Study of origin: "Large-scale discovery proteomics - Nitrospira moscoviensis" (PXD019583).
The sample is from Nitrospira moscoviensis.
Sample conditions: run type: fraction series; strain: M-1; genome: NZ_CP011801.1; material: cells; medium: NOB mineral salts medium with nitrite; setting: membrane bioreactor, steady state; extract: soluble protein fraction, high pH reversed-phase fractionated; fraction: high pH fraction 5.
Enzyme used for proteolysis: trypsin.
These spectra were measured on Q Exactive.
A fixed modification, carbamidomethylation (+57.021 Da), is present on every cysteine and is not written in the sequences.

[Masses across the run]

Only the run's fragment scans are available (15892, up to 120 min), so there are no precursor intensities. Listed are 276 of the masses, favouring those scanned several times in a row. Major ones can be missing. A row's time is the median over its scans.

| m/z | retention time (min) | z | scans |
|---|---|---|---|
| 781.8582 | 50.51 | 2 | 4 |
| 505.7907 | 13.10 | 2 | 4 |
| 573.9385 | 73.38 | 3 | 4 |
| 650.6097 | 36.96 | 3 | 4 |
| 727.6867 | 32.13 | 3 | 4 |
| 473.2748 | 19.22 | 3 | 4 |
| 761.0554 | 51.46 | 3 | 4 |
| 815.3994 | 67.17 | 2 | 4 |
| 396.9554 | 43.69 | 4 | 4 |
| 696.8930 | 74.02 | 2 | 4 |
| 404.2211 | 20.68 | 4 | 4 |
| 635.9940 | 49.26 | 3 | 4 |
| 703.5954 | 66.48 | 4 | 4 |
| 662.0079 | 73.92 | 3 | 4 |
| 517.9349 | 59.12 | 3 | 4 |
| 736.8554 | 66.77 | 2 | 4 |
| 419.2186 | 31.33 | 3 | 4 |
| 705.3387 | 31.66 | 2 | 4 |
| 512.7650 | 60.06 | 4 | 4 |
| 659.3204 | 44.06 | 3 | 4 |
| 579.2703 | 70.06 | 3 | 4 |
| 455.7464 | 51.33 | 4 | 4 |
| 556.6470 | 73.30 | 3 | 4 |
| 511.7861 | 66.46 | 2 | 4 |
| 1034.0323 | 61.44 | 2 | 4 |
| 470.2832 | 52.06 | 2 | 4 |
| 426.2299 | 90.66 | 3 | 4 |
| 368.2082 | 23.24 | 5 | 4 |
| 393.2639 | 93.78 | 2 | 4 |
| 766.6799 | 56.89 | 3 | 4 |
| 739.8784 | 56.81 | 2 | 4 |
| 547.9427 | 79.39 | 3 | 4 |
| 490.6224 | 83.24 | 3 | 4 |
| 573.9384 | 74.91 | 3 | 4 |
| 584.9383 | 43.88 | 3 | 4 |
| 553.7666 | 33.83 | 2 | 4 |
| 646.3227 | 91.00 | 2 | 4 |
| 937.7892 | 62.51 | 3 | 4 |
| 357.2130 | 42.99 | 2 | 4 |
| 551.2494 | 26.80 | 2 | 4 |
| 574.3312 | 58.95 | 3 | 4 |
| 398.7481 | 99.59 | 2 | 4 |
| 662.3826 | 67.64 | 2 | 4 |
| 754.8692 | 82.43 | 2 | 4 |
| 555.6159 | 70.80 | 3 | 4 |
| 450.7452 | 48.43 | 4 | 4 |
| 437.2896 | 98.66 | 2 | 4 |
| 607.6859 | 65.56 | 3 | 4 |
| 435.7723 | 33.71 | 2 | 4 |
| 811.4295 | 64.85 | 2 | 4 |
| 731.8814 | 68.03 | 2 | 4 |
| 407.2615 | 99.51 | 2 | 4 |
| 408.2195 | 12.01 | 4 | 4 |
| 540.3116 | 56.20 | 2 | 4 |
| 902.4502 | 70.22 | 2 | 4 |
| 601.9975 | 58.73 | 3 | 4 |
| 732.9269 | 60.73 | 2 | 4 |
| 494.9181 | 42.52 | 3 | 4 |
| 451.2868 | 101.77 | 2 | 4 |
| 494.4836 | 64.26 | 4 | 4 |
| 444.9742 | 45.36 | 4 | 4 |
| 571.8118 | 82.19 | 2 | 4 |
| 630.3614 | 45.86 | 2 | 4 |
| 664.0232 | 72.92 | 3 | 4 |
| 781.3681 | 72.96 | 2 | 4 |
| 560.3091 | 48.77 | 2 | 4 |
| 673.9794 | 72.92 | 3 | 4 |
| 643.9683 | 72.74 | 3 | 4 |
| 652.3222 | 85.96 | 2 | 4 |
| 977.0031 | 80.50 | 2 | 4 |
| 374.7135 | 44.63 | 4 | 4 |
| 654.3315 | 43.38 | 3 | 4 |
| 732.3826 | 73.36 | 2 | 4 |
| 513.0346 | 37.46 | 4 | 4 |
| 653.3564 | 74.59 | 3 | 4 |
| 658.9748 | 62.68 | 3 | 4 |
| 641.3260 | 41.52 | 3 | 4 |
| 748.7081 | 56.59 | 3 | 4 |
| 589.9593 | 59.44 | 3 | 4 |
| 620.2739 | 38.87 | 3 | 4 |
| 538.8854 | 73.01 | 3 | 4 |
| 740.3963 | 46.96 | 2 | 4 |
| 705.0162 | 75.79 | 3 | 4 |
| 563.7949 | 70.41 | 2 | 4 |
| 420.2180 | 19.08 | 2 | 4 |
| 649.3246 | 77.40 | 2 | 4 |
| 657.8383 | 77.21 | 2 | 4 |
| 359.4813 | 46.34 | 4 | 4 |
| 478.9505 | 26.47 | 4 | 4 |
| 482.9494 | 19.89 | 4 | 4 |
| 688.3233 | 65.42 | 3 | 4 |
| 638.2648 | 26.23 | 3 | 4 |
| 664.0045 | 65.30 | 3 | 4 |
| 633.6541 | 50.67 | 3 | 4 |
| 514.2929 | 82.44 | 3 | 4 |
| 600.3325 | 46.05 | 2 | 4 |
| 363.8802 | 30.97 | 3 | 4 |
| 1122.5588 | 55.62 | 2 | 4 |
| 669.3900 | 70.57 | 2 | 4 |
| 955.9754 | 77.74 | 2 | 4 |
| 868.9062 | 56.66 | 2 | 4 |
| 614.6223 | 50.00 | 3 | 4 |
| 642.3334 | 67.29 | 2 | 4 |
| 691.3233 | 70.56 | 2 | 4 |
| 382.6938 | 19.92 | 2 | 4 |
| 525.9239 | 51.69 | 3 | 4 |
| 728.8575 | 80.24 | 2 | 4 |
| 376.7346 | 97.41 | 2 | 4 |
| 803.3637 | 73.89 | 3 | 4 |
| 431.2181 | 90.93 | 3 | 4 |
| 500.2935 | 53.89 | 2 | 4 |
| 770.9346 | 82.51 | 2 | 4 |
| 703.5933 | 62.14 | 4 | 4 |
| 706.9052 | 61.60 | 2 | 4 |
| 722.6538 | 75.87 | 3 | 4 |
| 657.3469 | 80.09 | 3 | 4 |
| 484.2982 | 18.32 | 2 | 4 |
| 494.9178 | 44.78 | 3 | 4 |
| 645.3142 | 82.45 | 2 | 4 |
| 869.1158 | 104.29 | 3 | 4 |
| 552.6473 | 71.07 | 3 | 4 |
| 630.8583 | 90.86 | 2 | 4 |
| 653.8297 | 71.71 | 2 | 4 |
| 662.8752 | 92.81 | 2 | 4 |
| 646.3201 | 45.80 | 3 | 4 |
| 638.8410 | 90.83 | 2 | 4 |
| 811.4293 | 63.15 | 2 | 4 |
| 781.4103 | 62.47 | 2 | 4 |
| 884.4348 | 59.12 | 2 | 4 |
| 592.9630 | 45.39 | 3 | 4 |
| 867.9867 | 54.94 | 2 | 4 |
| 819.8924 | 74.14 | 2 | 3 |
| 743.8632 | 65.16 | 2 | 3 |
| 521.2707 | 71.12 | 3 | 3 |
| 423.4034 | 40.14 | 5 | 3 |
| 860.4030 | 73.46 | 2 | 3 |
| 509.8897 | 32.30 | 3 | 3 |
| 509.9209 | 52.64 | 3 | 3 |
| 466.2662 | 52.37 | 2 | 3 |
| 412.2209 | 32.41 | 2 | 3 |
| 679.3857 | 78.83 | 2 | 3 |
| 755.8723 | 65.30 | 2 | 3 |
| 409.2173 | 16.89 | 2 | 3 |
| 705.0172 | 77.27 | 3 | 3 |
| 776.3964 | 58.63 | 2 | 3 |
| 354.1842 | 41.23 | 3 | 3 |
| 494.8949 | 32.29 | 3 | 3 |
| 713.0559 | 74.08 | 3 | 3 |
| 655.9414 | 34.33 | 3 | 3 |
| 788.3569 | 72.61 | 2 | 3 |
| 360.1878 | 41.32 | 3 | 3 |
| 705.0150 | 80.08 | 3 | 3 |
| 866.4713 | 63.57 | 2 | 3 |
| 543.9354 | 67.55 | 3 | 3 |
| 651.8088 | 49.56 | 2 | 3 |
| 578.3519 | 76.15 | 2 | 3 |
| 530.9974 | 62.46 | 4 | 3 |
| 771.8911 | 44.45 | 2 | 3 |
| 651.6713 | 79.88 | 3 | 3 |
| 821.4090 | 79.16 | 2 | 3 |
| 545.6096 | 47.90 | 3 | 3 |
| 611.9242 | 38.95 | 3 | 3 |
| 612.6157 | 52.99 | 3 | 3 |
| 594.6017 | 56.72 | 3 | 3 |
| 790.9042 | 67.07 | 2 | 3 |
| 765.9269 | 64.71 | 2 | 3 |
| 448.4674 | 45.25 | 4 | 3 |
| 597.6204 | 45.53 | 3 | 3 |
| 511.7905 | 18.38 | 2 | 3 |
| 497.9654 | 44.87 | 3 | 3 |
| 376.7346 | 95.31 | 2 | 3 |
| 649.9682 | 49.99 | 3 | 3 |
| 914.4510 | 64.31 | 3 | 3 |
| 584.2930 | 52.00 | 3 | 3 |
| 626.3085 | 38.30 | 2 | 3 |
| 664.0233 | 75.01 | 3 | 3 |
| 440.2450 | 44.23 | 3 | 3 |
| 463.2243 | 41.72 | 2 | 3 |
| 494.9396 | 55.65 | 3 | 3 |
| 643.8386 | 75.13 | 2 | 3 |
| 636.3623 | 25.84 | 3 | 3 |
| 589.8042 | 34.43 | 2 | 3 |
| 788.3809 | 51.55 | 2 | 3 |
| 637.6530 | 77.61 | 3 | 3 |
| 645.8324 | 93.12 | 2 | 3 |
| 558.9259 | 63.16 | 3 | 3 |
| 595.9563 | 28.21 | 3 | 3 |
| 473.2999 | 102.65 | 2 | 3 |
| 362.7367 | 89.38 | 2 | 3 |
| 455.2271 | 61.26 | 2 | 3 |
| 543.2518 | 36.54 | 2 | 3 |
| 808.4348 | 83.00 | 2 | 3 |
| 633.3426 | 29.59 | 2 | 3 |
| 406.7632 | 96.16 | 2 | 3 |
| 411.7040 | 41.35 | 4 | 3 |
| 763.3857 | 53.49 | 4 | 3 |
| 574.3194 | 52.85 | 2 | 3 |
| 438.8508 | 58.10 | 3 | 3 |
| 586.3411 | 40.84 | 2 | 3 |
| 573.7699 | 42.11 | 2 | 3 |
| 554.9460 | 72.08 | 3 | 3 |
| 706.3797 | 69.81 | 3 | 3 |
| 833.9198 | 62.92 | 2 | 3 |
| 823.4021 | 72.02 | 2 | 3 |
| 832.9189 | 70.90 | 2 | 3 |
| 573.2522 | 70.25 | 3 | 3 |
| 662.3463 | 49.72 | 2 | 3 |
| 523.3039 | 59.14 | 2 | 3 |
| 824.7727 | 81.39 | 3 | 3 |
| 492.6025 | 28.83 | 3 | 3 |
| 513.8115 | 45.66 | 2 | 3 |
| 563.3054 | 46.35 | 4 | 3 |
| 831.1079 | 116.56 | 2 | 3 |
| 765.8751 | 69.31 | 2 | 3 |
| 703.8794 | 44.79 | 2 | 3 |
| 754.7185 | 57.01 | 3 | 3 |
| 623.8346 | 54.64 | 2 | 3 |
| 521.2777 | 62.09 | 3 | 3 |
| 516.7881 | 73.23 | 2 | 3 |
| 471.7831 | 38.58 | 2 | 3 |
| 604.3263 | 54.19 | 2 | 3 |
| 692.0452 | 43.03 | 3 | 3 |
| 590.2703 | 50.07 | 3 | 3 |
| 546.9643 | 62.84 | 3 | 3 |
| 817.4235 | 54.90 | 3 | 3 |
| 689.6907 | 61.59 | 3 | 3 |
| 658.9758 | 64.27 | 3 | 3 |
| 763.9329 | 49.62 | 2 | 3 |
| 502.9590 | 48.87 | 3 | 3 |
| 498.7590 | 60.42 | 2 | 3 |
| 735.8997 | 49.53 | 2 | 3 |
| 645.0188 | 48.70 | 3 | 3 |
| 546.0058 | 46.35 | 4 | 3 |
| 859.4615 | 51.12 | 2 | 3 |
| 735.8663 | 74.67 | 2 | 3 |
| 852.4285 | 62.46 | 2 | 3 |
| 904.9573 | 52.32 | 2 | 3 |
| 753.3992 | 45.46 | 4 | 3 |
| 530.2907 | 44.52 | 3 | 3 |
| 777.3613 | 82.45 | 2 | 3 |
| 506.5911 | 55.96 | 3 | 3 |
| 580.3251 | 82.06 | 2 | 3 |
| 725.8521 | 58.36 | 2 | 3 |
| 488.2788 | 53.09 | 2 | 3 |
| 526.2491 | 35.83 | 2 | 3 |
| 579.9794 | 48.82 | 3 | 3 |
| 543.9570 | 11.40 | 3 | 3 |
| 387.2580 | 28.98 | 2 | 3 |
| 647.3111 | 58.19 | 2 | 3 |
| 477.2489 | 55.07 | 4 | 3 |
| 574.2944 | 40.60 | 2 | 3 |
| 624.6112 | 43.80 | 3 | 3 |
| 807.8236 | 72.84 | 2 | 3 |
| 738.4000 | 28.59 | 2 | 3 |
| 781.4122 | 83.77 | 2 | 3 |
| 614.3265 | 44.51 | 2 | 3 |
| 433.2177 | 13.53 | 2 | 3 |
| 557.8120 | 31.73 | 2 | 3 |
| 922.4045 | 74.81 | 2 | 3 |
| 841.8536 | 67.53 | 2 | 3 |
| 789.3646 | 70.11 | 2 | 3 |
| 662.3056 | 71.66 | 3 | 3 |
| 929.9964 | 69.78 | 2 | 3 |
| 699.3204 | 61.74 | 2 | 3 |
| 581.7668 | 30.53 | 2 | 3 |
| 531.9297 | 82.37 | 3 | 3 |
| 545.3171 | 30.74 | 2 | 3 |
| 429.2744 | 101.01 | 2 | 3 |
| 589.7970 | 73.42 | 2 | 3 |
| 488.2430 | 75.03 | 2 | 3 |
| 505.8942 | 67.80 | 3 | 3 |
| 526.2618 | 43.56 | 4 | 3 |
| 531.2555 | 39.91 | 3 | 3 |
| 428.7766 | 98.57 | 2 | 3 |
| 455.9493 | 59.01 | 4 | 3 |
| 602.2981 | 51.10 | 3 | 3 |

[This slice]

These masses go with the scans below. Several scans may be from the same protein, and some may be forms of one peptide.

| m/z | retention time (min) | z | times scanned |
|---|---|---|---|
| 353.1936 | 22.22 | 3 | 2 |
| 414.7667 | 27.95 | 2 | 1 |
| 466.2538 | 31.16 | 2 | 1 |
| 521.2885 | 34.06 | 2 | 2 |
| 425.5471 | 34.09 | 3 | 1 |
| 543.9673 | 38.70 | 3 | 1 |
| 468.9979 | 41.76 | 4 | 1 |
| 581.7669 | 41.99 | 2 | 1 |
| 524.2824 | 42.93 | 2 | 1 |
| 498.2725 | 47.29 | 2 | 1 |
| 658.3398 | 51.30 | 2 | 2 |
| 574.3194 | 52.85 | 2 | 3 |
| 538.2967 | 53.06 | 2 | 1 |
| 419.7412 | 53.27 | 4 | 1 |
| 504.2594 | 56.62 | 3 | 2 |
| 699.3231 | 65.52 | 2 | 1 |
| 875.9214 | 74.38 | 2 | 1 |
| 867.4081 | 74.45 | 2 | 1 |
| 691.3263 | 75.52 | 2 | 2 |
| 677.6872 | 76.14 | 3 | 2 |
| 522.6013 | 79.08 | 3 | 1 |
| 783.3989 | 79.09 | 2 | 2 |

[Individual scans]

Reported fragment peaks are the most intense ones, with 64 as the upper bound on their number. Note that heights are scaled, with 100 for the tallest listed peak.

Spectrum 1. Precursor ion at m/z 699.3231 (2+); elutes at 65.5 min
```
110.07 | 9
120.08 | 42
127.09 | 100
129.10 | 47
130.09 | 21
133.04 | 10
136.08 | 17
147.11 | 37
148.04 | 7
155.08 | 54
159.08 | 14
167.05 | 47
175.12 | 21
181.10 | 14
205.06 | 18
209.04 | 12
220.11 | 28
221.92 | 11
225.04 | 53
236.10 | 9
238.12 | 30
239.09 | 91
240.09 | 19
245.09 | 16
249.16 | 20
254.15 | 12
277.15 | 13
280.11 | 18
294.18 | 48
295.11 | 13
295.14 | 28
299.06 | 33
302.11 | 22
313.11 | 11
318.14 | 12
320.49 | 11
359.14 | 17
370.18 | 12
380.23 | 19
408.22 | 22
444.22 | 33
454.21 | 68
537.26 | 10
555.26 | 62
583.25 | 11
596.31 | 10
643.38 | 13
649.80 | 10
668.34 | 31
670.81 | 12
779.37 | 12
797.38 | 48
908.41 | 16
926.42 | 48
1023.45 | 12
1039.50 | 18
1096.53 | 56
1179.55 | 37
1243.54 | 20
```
Candidate peptides:
1) GPM(ox)GLEELTCFK | 0.99
Protein: Gamma-glutamyl phosphate reductase (proA, A0A0K2GFW8)
Peak labels:
* 147.11 = y1
* 294.18 = y2
* 454.21 = y3
* 555.26 = y4
* 668.34 = y5
* 797.38 = y6
* 926.42 = y7
* 1039.50 = y8
* 1096.53 = y9
* 670.81 = y11++
* 155.08 = b2
* 302.11 = b3
* 359.14 = b4
* 129.10 = y1-H2O
* 130.09 = y1-NH3
* 277.15 = y2-NH3
* 779.37 = y6-H2O
* 908.41 = y7-H2O
* 238.12 = b3-CH4SO
* 295.14 = b4-CH4SO
* 408.22 = b5-CH4SO
* 583.25 = b6-H2O
* 127.09 = a2
* 205.06 = internal-M(ox)G
* 245.09 = internal-PM(ox)
* 318.14 = internal-M(ox)GL
* 120.08 = Imm-F
* 133.04 = Imm-C(cam)

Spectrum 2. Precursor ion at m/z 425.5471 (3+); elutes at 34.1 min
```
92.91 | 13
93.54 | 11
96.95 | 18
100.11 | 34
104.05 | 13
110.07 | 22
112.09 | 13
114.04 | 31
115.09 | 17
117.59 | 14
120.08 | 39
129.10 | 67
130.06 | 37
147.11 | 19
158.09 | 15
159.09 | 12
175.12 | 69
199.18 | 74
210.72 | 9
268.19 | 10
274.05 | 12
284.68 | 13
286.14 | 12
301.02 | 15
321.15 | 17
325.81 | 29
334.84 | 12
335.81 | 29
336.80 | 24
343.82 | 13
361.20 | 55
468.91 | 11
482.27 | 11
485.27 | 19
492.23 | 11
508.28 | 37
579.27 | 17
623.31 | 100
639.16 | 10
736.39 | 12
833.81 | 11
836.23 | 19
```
Candidate peptides:
1) KIADGPNSMWR | 0.99
Protein: Threonine synthase (thrC, A0A0K2GD70)
Peak labels:
* 175.12 = y1
* 361.20 = y2
* 492.23 = y3
* 579.27 = y4
* 485.27 = b5
* 158.09 = y1-NH3
* 104.05 = Imm-M
* 112.09 = Imm-R-NH3
* 159.09 = Imm-W

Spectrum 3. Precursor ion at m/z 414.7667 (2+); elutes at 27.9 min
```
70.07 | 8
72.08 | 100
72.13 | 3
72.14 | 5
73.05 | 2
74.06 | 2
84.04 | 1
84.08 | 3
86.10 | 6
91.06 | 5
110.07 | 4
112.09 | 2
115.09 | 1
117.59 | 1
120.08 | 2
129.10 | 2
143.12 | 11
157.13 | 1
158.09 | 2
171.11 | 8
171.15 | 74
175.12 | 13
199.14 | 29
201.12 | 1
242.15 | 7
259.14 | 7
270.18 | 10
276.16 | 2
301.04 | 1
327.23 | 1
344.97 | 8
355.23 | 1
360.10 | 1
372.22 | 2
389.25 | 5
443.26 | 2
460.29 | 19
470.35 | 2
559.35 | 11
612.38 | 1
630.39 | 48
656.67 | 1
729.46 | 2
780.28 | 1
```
Candidate peptides:
1) VVAVALTR | 0.99
Protein: Threonine synthase (thrC, A0A0K2GD70)
Peak labels:
* 175.12 = y1
* 276.16 = y2
* 389.25 = y3
* 460.29 = y4
* 559.35 = y5
* 630.39 = y6
* 729.46 = y7
* 199.14 = b2
* 270.18 = b3
* 158.09 = y1-NH3
* 259.14 = y2-NH3
* 372.22 = y3-NH3
* 443.26 = y4-NH3
* 612.38 = y6-H2O
* 171.15 = a2
* 143.12 = internal-VA-CO
* 171.11 = internal-VA
* 242.15 = internal-AVA
* 355.23 = internal-AVAL
* 72.08 = Imm-V
* 74.06 = Imm-T
* 86.10 = Imm-L/I
* 112.09 = Imm-R-NH3

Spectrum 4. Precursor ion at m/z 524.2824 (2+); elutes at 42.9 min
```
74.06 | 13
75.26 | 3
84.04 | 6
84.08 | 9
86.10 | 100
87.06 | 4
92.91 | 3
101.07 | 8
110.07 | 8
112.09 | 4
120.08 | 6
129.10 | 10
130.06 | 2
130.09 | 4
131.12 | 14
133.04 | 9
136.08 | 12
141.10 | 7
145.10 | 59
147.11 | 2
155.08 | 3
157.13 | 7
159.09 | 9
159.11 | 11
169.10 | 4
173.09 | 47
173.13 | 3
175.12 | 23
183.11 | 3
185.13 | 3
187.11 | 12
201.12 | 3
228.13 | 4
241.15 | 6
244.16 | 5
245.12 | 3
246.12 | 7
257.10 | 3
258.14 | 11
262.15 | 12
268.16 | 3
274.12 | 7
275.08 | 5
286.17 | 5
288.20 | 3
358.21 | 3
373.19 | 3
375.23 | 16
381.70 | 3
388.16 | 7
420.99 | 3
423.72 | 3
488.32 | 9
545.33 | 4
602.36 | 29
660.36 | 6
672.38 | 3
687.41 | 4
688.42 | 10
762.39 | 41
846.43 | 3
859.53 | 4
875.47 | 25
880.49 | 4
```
Candidate peptides:
1) TALCNIISR | 0.99
Protein: Probable replication restart protein PriA (priA, A0A0K2G6Q3)
Peak labels:
* 175.12 = y1
* 262.15 = y2
* 375.23 = y3
* 488.32 = y4
* 602.36 = y5
* 762.39 = y6
* 381.70 = y6++
* 875.47 = y7
* 173.09 = b2
* 286.17 = b3
* 245.12 = y2-NH3
* 358.21 = y3-NH3
* 373.19 = y6-NH3++
* 155.08 = b2-H2O
* 268.16 = b3-H2O
* 74.06 = a1
* 145.10 = a2
* 157.13 = internal-AL-CO
* 173.13 = internal-IS-CO
* 183.11 = internal-IS-H2O
* 185.13 = internal-AL
* 201.12 = internal-IS
* 228.13 = internal-NI
* 246.12 = internal-LC-CO
* 274.12 = internal-LC
* 275.08 = internal-CN
* 388.16 = internal-LCN
* 86.10 = Imm-L/I
* 87.06 = Imm-N
* 112.09 = Imm-R-NH3
* 133.04 = Imm-C(cam)

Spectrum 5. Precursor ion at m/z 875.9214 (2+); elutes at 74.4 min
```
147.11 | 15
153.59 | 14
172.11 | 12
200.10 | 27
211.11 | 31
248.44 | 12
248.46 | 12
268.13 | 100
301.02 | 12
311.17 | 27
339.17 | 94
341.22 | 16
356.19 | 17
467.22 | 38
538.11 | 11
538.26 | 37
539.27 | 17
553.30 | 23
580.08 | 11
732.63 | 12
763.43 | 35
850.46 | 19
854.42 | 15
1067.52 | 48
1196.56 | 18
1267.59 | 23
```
Candidate peptides:
1) INGAQAEGCSPISTAFK | 0.99
Protein: Threonine synthase (thrC, A0A0K2GD70)
Peak labels:
* 147.11 = y1
* 553.30 = y5
* 763.43 = y7
* 850.46 = y8
* 1067.52 = y10
* 1196.56 = y11
* 1267.59 = y12
* 356.19 = b4
* 211.11 = b2-NH3
* 268.13 = b3-NH3
* 339.17 = b4-NH3
* 467.22 = b5-NH3
* 538.26 = b6-NH3
* 172.11 = internal-AQ-CO
* 200.10 = internal-AQ

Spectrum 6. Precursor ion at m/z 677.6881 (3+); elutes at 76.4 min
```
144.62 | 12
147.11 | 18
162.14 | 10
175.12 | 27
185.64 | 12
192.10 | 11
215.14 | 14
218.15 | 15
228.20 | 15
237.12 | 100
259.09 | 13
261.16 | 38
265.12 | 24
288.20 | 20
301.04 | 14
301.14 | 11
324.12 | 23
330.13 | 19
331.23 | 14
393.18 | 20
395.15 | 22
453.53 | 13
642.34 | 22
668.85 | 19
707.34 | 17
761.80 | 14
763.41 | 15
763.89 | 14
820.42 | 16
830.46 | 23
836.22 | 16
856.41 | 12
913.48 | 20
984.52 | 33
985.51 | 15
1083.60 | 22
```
Candidate peptides:
1) TYQLLEEAVAAARPAADGGK | 0.90
Protein: Probable replication restart protein PriA (priA, A0A0K2G6Q3)
Peak labels:
* 147.11 = y1
* 261.16 = y3
* 913.48 = y10
* 984.52 = y11
* 1083.60 = y12
* 642.34 = y14++
* 763.41 = y16++
* 265.12 = b2
* 393.18 = b3
* 237.12 = a2
* 259.09 = internal-EE
* 330.13 = internal-EEA

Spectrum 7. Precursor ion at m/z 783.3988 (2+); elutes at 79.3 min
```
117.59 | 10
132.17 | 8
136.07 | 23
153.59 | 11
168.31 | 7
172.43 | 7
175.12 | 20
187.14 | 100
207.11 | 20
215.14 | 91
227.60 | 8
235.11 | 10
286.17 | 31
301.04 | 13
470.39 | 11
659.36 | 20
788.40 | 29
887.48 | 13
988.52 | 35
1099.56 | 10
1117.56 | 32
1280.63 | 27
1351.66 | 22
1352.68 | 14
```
Candidate peptides:
1) TLAYETVEQLGWR | 0.99
Protein: Threonine synthase (thrC, A0A0K2GD70)
Peak labels:
* 175.12 = y1
* 659.36 = y5
* 788.40 = y6
* 887.48 = y7
* 988.52 = y8
* 1117.56 = y9
* 1280.63 = y10
* 1351.66 = y11
* 215.14 = b2
* 286.17 = b3
* 1099.56 = y9-H2O
* 187.14 = a2
* 207.11 = internal-AY-CO
* 235.11 = internal-AY
* 136.07 = Imm-Y

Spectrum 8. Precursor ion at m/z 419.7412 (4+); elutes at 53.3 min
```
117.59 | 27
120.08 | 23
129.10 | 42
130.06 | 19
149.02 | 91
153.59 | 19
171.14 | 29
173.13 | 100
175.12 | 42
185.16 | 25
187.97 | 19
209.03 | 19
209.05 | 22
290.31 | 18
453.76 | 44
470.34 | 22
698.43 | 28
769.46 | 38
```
Candidate peptides:
1) TVIVDEIHALAPNKR | 0.85
2) another sequence or form | 0.15
Protein: Putative ATP-dependent DNA helicase Lhr (NITMOv2_1042, A0A0K2G950)
Peak labels:
* 175.12 = y1
* 698.43 = y6
* 769.46 = y7
* 453.76 = y8++
* 173.13 = a2

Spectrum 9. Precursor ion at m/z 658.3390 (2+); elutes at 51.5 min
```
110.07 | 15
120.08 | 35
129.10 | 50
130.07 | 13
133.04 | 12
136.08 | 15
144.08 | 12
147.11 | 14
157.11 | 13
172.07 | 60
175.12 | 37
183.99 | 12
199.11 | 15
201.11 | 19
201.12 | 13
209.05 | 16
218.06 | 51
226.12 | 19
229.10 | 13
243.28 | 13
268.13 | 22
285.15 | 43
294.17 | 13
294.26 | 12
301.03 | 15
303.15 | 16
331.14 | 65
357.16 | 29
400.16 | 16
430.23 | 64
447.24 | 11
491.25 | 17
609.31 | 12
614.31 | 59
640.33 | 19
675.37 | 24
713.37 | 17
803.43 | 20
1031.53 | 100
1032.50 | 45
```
Candidate peptides:
1) NGLPMQIASAASR | 0.99
Protein: UDP-glucose 6-dehydrogenase (udg, A0A0K2GIT0)
Peak labels:
* 175.12 = y1
* 491.25 = y5
* 675.37 = y7
* 803.43 = y8
* 1031.53 = y10
* 172.07 = b2
* 285.15 = b3
* 157.11 = y1-H2O
* 268.13 = b3-NH3
* 144.08 = a2
* 357.16 = internal-PMQ

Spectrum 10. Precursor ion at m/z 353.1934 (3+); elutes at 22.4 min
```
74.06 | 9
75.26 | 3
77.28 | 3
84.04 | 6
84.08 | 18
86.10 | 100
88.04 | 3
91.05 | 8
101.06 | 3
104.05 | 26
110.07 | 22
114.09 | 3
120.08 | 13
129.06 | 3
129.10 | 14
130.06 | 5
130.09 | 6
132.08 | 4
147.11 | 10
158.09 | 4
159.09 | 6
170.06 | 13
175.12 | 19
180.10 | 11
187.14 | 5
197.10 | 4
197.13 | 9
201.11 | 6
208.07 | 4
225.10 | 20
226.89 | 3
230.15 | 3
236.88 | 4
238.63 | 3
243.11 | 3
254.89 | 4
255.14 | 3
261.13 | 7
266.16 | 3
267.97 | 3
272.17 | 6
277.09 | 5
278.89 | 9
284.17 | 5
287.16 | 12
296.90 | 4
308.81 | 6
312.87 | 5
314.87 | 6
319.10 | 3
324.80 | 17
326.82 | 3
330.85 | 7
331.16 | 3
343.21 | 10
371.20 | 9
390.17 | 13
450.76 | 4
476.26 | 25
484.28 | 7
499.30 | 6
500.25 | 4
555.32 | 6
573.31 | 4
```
Candidate peptides:
1) LM(ox)EIALSHK | 0.99
Protein: Uncharacterized protein (NITMOv2_3620, A0A0K2GHC3)
Peak labels:
* 147.11 = y1
* 74.06 = y1++
* 284.17 = y2
* 371.20 = y3
* 484.28 = y4
* 555.32 = y5
* 261.13 = b2
* 390.17 = b3
* 129.10 = y1-H2O
* 130.09 = y1-NH3
* 266.16 = y2-H2O
* 197.13 = b2-CH4SO
* 84.04 = Imm-E-H2O
* 84.08 = Imm-K-NH3
* 86.10 = Imm-L/I
* 104.05 = Imm-M
* 110.07 = Imm-H

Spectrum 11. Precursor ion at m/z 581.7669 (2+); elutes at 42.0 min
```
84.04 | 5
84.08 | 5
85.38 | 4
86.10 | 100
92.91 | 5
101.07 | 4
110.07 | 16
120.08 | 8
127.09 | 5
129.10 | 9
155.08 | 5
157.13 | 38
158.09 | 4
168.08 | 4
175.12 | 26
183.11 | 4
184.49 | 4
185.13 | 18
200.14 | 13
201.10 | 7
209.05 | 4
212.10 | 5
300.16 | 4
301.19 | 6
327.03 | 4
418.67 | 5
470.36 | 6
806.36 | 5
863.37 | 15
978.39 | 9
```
Candidate peptides:
1) IADGPNSM(ox)WR | 0.90
Protein: Threonine synthase (thrC, A0A0K2GD70)
Peak labels:
* 175.12 = y1
* 806.36 = y6
* 863.37 = y7
* 978.39 = y8
* 185.13 = b2
* 300.16 = b3
* 158.09 = y1-NH3
* 157.13 = a2
* 127.09 = internal-GP-CO
* 155.08 = internal-GP
* 86.10 = Imm-L/I

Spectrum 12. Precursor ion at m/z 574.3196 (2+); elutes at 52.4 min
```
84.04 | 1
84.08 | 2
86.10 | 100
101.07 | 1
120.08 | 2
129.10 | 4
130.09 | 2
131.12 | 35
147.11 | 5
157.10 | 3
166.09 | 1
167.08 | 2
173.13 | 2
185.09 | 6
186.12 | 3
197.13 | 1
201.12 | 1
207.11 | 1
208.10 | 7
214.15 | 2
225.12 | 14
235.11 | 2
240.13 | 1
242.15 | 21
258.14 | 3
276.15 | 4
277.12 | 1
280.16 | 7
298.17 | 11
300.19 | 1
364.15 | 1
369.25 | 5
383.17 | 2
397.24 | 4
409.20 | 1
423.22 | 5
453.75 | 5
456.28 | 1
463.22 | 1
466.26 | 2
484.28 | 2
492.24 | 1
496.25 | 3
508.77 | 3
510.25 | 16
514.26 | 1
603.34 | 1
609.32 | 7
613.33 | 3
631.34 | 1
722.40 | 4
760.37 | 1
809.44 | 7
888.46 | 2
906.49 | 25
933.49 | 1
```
Candidate peptides:
1) IQPSLVSFEK | 0.99
Protein: Threonine synthase (thrC, A0A0K2GD70)
Peak labels:
* 147.11 = y1
* 276.15 = y2
* 423.22 = y3
* 510.25 = y4
* 609.32 = y5
* 722.40 = y6
* 809.44 = y7
* 906.49 = y8
* 453.75 = y8++
* 242.15 = b2
* 129.10 = y1-H2O
* 130.09 = y1-NH3
* 258.14 = y2-H2O
* 492.24 = y4-H2O
* 508.77 = y9-H2O++
* 225.12 = b2-NH3
* 409.20 = b4-NH3
* 214.15 = a2
* 157.10 = internal-PS-CO
* 167.08 = internal-PS-H2O
* 173.13 = internal-SL-CO
* 185.09 = internal-PS
* 201.12 = internal-SL
* 207.11 = internal-SF-CO
* 235.11 = internal-SF
* 277.12 = internal-FE
* 280.16 = internal-PSL-H2O
* 298.17 = internal-PSL
* 300.19 = internal-SLV
* 364.15 = internal-SFE
* 397.24 = internal-PSLV
* 463.22 = internal-VSFE
* 484.28 = internal-PSLVS
* 631.34 = internal-PSLVSF
* 84.04 = Imm-E-H2O
* 84.08 = Imm-K-NH3
* 86.10 = Imm-L/I
* 101.07 = Imm-Q
* 120.08 = Imm-F

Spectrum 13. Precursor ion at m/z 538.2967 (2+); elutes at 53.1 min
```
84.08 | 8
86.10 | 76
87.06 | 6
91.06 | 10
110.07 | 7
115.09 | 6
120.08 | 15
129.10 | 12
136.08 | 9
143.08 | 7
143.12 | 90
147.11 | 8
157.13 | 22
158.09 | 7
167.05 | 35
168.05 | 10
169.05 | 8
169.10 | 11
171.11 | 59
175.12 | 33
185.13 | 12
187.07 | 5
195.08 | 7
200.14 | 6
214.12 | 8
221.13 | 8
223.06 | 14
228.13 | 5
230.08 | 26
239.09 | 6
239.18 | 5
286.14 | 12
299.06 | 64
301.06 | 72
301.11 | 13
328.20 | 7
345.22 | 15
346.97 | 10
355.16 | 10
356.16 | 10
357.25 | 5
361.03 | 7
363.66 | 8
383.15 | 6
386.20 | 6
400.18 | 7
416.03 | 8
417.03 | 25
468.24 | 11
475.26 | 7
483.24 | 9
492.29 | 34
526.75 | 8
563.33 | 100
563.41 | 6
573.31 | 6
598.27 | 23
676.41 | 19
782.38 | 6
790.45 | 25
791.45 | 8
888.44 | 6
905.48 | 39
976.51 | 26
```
Candidate peptides:
1) VADNIAFGLR | 0.99
Protein: Spermidine/putrescine import ATP-binding protein PotA (potA, A0A0K2G9S3)
Peak labels:
* 175.12 = y1
* 345.22 = y3
* 492.29 = y4
* 563.33 = y5
* 676.41 = y6
* 790.45 = y7
* 905.48 = y8
* 976.51 = y9
* 171.11 = b2
* 286.14 = b3
* 400.18 = b4
* 158.09 = y1-NH3
* 328.20 = y3-NH3
* 475.26 = y4-NH3
* 383.15 = b4-NH3
* 143.12 = a2
* 157.13 = internal-IA-CO
* 185.13 = internal-IA
* 187.07 = internal-AD
* 200.14 = internal-NI-CO
* 228.13 = internal-NI
* 230.08 = internal-DN
* 86.10 = Imm-L/I
* 87.06 = Imm-N
* 120.08 = Imm-F

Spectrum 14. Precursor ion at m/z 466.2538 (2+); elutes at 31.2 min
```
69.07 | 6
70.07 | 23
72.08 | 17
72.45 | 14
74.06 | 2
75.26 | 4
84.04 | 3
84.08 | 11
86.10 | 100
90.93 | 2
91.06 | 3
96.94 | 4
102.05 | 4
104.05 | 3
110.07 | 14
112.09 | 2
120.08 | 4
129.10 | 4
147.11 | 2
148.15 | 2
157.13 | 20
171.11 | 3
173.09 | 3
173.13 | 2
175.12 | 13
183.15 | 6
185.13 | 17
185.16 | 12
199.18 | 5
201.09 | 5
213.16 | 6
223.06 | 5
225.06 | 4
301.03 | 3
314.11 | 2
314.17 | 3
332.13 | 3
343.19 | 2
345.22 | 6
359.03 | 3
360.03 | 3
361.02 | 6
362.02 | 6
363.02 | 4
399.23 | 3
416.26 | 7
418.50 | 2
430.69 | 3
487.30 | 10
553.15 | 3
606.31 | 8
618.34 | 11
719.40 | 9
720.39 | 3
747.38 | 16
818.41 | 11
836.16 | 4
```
Candidate peptides:
1) IAEMAAGIR | 0.99
Protein: Gamma-glutamyl phosphate reductase (proA, A0A0K2GFW8)
Peak labels:
* 175.12 = y1
* 345.22 = y3
* 416.26 = y4
* 487.30 = y5
* 618.34 = y6
* 747.38 = y7
* 818.41 = y8
* 185.13 = b2
* 314.17 = b3
* 399.23 = y4-NH3
* 157.13 = a2
* 171.11 = internal-GI
* 173.09 = internal-AE-CO
* 201.09 = internal-AE
* 332.13 = internal-AEM
* 84.04 = Imm-E-H2O
* 86.10 = Imm-L/I
* 102.05 = Imm-E
* 104.05 = Imm-M
* 112.09 = Imm-R-NH3

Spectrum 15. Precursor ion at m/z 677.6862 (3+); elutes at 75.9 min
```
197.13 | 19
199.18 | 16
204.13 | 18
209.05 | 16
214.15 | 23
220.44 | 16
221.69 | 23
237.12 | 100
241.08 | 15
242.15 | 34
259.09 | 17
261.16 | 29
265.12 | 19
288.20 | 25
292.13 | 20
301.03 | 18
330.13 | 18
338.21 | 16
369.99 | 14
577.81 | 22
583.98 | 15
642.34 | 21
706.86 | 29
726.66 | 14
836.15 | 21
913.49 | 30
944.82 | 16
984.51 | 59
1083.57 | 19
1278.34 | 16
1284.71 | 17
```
The same precursor as scan 6 and at about the same time. The peaks in common include that scan's b2, y3, y10, y11, y12 and y14++.
Candidate peptides:
1) TYQLLEEAVAAARPAADGGK | 0.90
Protein: Probable replication restart protein PriA (priA, A0A0K2G6Q3)
Peak labels:
* 204.13 = y2
* 261.16 = y3
* 913.49 = y10
* 984.51 = y11
* 1083.57 = y12
* 577.81 = y13++
* 642.34 = y14++
* 706.86 = y15++
* 265.12 = b2
* 237.12 = a2
* 214.15 = internal-QL-CO
* 241.08 = internal-EE-H2O
* 242.15 = internal-QL
* 259.09 = internal-EE
* 292.13 = internal-YQ
* 330.13 = internal-EEA

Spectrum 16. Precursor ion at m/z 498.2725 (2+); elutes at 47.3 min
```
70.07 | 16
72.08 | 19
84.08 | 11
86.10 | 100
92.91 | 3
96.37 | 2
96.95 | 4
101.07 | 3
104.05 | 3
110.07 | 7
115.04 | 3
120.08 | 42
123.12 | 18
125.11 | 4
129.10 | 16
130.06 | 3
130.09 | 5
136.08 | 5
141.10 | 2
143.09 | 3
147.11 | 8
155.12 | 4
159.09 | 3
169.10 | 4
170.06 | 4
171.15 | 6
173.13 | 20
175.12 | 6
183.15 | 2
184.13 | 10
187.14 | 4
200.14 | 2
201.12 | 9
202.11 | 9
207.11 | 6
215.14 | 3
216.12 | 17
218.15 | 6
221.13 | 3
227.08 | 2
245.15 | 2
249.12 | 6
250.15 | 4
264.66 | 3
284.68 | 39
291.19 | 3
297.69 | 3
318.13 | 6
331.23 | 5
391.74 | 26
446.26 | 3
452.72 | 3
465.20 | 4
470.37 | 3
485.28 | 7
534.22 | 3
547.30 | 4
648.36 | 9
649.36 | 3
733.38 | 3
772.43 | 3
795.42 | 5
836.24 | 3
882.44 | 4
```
Candidate peptides:
1) LSFTTDIAK | 0.99
Protein: UDP-glucose 6-dehydrogenase (udg, A0A0K2GIT0)
Peak labels:
* 147.11 = y1
* 218.15 = y2
* 331.23 = y3
* 446.26 = y4
* 547.30 = y5
* 648.36 = y6
* 795.42 = y7
* 882.44 = y8
* 201.12 = b2
* 129.10 = y1-H2O
* 130.09 = y1-NH3
* 200.14 = y2-H2O
* 173.13 = a2
* 318.13 = internal-TTD
* 465.20 = internal-FTTD
* 84.08 = Imm-K-NH3
* 86.10 = Imm-L/I
* 120.08 = Imm-F

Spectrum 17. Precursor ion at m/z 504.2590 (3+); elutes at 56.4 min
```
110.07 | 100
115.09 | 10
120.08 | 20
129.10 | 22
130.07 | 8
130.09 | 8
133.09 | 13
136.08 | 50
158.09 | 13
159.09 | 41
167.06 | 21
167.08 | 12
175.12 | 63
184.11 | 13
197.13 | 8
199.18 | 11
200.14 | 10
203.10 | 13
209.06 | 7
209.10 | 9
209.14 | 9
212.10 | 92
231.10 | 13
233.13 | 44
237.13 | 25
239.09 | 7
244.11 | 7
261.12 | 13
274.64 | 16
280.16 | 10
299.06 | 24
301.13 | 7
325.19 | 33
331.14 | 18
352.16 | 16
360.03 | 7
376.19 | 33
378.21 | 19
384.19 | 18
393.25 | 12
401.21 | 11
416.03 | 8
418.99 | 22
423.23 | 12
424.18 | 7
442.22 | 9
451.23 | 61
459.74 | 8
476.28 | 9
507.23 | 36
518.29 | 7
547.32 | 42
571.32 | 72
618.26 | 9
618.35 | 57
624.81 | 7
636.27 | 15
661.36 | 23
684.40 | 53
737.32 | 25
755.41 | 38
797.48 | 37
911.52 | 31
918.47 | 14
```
Candidate peptides:
1) HVDVPIITEMGSGR | 0.99
Protein: Cytochrome (NITMOv2_4827, A0A0K2GJR4)
Peak labels:
* 175.12 = y1
* 376.19 = y4
* 507.23 = y5
* 636.27 = y6
* 737.32 = y7
* 237.13 = b2
* 352.16 = b3
* 451.23 = b4
* 274.64 = b5++
* 661.36 = b6
* 158.09 = y1-NH3
* 618.26 = y6-H2O
* 209.14 = a2
* 423.23 = a4
* 110.07 = Imm-H

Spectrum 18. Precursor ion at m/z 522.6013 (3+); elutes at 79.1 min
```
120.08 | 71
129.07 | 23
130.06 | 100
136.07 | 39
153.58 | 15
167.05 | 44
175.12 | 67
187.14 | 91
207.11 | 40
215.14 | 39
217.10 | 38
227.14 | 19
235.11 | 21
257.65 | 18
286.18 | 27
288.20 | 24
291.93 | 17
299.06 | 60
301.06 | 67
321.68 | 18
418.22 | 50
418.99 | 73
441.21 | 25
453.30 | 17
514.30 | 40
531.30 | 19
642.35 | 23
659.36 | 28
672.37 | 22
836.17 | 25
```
Same neutral mass as scan 7, at another charge and at about the same time. Recurring here: that scan's b2, b3, y1 and y5.
Candidate peptides:
1) TLAYETVEQLGWR | 0.99
Protein: Threonine synthase (thrC, A0A0K2GD70)
Peak labels:
* 175.12 = y1
* 418.22 = y3
* 531.30 = y4
* 659.36 = y5
* 215.14 = b2
* 286.18 = b3
* 187.14 = a2
* 136.07 = Imm-Y

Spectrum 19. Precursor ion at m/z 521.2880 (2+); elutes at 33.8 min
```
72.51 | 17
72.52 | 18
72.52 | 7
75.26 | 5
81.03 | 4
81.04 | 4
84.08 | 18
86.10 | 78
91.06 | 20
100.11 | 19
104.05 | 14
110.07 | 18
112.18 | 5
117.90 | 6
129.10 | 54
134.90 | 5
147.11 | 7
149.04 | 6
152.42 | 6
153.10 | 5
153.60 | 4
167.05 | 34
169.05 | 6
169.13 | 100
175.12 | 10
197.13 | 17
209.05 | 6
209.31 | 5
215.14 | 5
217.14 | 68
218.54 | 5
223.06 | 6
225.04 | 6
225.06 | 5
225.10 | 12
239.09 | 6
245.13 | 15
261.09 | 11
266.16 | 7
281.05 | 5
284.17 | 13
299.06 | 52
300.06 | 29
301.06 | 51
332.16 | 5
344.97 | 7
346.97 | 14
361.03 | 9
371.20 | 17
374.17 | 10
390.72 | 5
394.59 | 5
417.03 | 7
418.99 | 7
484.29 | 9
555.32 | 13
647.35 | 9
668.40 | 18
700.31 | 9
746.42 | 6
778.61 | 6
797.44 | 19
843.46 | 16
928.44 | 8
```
Compared with scan 10, this peptide measures about 16.00 Da lighter. Recurring here: that scan's y1, y2, y3, y4 and y5. Shifted by that mass: that scan's b2 to 245.13, b3 to 374.17.
Candidate peptides:
1) LMEIALSHK | 0.99
Protein: Uncharacterized protein (NITMOv2_3620, A0A0K2GHC3)
Peak labels:
* 147.11 = y1
* 284.17 = y2
* 371.20 = y3
* 484.29 = y4
* 555.32 = y5
* 668.40 = y6
* 797.44 = y7
* 245.13 = b2
* 374.17 = b3
* 129.10 = y1-H2O
* 266.16 = y2-H2O
* 390.72 = y7-NH3++
* 217.14 = a2
* 84.08 = Imm-K-NH3
* 86.10 = Imm-L/I
* 104.05 = Imm-M
* 110.07 = Imm-H

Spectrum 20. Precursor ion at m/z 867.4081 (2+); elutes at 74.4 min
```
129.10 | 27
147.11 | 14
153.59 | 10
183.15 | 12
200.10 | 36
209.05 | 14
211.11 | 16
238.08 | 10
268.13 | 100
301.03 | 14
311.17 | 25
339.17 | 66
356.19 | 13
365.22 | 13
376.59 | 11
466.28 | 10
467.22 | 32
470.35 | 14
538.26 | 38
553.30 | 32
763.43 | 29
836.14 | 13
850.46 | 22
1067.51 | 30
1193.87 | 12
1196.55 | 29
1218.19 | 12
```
Compared with scan 5, the neutral mass is about 17.03 Da lighter. Shared peaks include scan 5's y1, y5, y7, y8, y10 and y11. Moved by the same mass: that scan's b4 to 339.17.
Candidate peptides:
1) IN(-nh3)GAQAEGCSPISTAFK | 0.70
2) another sequence or form | 0.30
Protein: Threonine synthase (thrC, A0A0K2GD70), if the peptide is right
Peak labels:
* 147.11 = y1
* 365.22 = y3
* 553.30 = y5
* 763.43 = y7
* 850.46 = y8
* 1067.51 = y10
* 1196.55 = y11
* 211.11 = b2
* 268.13 = b3
* 339.17 = b4
* 467.22 = b5
* 538.26 = b6
* 129.10 = y1-H2O
* 311.17 = a4
* 200.10 = internal-AQ

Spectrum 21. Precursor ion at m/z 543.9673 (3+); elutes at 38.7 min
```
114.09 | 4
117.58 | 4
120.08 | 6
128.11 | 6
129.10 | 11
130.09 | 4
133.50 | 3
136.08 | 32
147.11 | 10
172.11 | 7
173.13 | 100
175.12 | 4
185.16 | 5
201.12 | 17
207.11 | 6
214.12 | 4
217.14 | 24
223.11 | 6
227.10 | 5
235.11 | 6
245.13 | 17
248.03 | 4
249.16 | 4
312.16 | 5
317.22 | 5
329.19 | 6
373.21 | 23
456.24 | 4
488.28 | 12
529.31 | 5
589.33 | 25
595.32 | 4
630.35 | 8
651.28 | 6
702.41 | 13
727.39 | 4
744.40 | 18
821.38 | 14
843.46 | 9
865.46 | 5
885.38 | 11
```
Candidate peptides:
1) KHEVTVAYITGNGLK | 0.99
Protein: Threonine synthase (thrC, A0A0K2GD70)
Peak labels:
* 147.11 = y1
* 317.22 = y3
* 488.28 = y5
* 589.33 = y6
* 702.41 = y7
* 865.46 = y8
* 595.32 = b5
* 129.10 = y1-H2O
* 130.09 = y1-NH3
* 136.08 = Imm-Y

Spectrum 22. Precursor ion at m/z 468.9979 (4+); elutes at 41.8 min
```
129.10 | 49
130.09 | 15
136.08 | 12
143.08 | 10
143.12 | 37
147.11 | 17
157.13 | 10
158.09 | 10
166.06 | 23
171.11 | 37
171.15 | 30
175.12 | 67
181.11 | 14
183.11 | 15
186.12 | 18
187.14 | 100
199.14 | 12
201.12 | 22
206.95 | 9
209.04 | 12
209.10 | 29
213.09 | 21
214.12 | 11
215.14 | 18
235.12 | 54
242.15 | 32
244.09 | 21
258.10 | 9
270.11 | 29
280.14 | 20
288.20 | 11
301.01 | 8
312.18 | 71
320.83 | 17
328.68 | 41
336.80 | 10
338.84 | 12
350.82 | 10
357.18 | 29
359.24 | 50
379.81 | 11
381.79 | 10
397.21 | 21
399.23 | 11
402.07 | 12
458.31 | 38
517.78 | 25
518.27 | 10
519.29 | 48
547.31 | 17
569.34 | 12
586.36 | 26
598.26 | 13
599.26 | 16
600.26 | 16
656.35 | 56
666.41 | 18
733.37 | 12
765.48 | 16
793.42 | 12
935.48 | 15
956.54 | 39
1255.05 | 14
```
Candidate peptides:
1) LQDLGPDVVAAHHGSLSR as its M+1 isotope | 0.90
Protein: Putative ATP-dependent DNA helicase Lhr (NITMOv2_1042, A0A0K2G950)
Peak labels:
* 175.12 = y1
* 519.29 = y5
* 656.35 = y6
* 328.68 = y6++
* 397.21 = y7++
* 935.48 = y9
* 517.78 = y10++
* 242.15 = b2
* 357.18 = b3
* 158.09 = y1-NH3
* 270.11 = internal-GPD
* 280.14 = internal-AAH

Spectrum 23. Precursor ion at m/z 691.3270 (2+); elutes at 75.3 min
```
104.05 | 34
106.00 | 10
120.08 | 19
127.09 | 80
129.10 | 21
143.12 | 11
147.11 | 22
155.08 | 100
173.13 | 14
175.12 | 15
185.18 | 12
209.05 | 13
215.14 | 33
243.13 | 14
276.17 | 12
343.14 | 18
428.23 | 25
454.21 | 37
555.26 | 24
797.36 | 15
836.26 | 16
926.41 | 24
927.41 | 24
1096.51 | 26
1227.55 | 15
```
Relative to scan 1, this peptide measures about 15.99 Da lighter. Recurring here: that scan's b2, y1, y3, y4, y6, y7 and y9. Moved by the same mass: that scan's b4 to 343.14.
Candidate peptides:
1) GPMGLEELTCFK | 0.99
Protein: Gamma-glutamyl phosphate reductase (proA, A0A0K2GFW8)
Peak labels:
* 147.11 = y1
* 454.21 = y3
* 555.26 = y4
* 797.36 = y6
* 926.41 = y7
* 1096.51 = y9
* 1227.55 = y10
* 155.08 = b2
* 343.14 = b4
* 129.10 = y1-H2O
* 276.17 = y2-H2O
* 127.09 = a2
* 215.14 = internal-LT
* 243.13 = internal-LE
* 104.05 = Imm-M
* 120.08 = Imm-F

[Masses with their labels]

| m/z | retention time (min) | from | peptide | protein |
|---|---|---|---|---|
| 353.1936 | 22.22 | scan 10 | LM(ox)EIALSHK | Uncharacterized protein (A0A0K2GHC3) |
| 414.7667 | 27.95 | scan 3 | VVAVALTR | thrC |
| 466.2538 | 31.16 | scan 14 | IAEMAAGIR | proA |
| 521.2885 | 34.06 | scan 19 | LMEIALSHK | Uncharacterized protein (A0A0K2GHC3) |
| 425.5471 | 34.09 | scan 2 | KIADGPNSMWR | thrC |
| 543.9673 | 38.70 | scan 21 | KHEVTVAYITGNGLK | thrC |
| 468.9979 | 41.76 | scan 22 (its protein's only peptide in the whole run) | LQDLGPDVVAAHHGSLSR as its M+1 isotope | Putative ATP-dependent DNA helicase Lhr (A0A0K2G950) (rests on one peptide) |
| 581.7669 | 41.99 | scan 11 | IADGPNSM(ox)WR | thrC |
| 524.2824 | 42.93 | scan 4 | TALCNIISR | priA |
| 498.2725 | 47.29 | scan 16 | LSFTTDIAK | udg |
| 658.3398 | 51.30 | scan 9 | NGLPMQIASAASR | udg |
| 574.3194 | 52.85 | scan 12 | IQPSLVSFEK | thrC |
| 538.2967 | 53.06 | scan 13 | VADNIAFGLR | potA |
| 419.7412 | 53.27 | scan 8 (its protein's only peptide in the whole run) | TVIVDEIHALAPNKR | Putative ATP-dependent DNA helicase Lhr (A0A0K2G950) (rests on one peptide) |
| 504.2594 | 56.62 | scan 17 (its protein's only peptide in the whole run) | HVDVPIITEMGSGR | Cytochrome (A0A0K2GJR4) (rests on one peptide) |
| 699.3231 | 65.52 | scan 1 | GPM(ox)GLEELTCFK | proA |
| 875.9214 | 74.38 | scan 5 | INGAQAEGCSPISTAFK | thrC |
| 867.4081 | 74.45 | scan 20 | IN(-nh3)GAQAEGCSPISTAFK (uncertain) | thrC, if the peptide is right |
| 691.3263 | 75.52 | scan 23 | GPMGLEELTCFK | proA |
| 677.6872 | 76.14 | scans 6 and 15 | TYQLLEEAVAAARPAADGGK | priA |
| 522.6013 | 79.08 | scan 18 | TLAYETVEQLGWR | thrC |
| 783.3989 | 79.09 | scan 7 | TLAYETVEQLGWR | thrC |

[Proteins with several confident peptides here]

- Scans 1, 14 and 23: 2 peptides of Gamma-glutamyl phosphate reductase (proA, A0A0K2GFW8). These scans cover residues 97-105 and 415-426 of its 437 residues.
- Scans 2, 3, 5, 7, 11, 12, 18 and 21: 7 peptides of Threonine synthase (thrC, A0A0K2GD70). These scans cover residues 48-58, 113-120, 215-227, 265-281, 366-380 and 395-404 of its 416 residues. Scan 20 may belong here too.
- Scans 4, 6 and 15: 2 peptides of Probable replication restart protein PriA (priA, A0A0K2G6Q3). These scans cover residues 520-539 and 645-653 of its 679 residues.
- Scans 8 and 22: 2 peptides of Putative ATP-dependent DNA helicase Lhr (NITMOv2_1042, A0A0K2G950). These scans cover residues 163-177 and 300-317 of its 1451 residues.
- Scans 9 and 16: 2 peptides of UDP-glucose 6-dehydrogenase (udg, A0A0K2GIT0). These scans cover residues 64-72 and 278-290 of its 438 residues.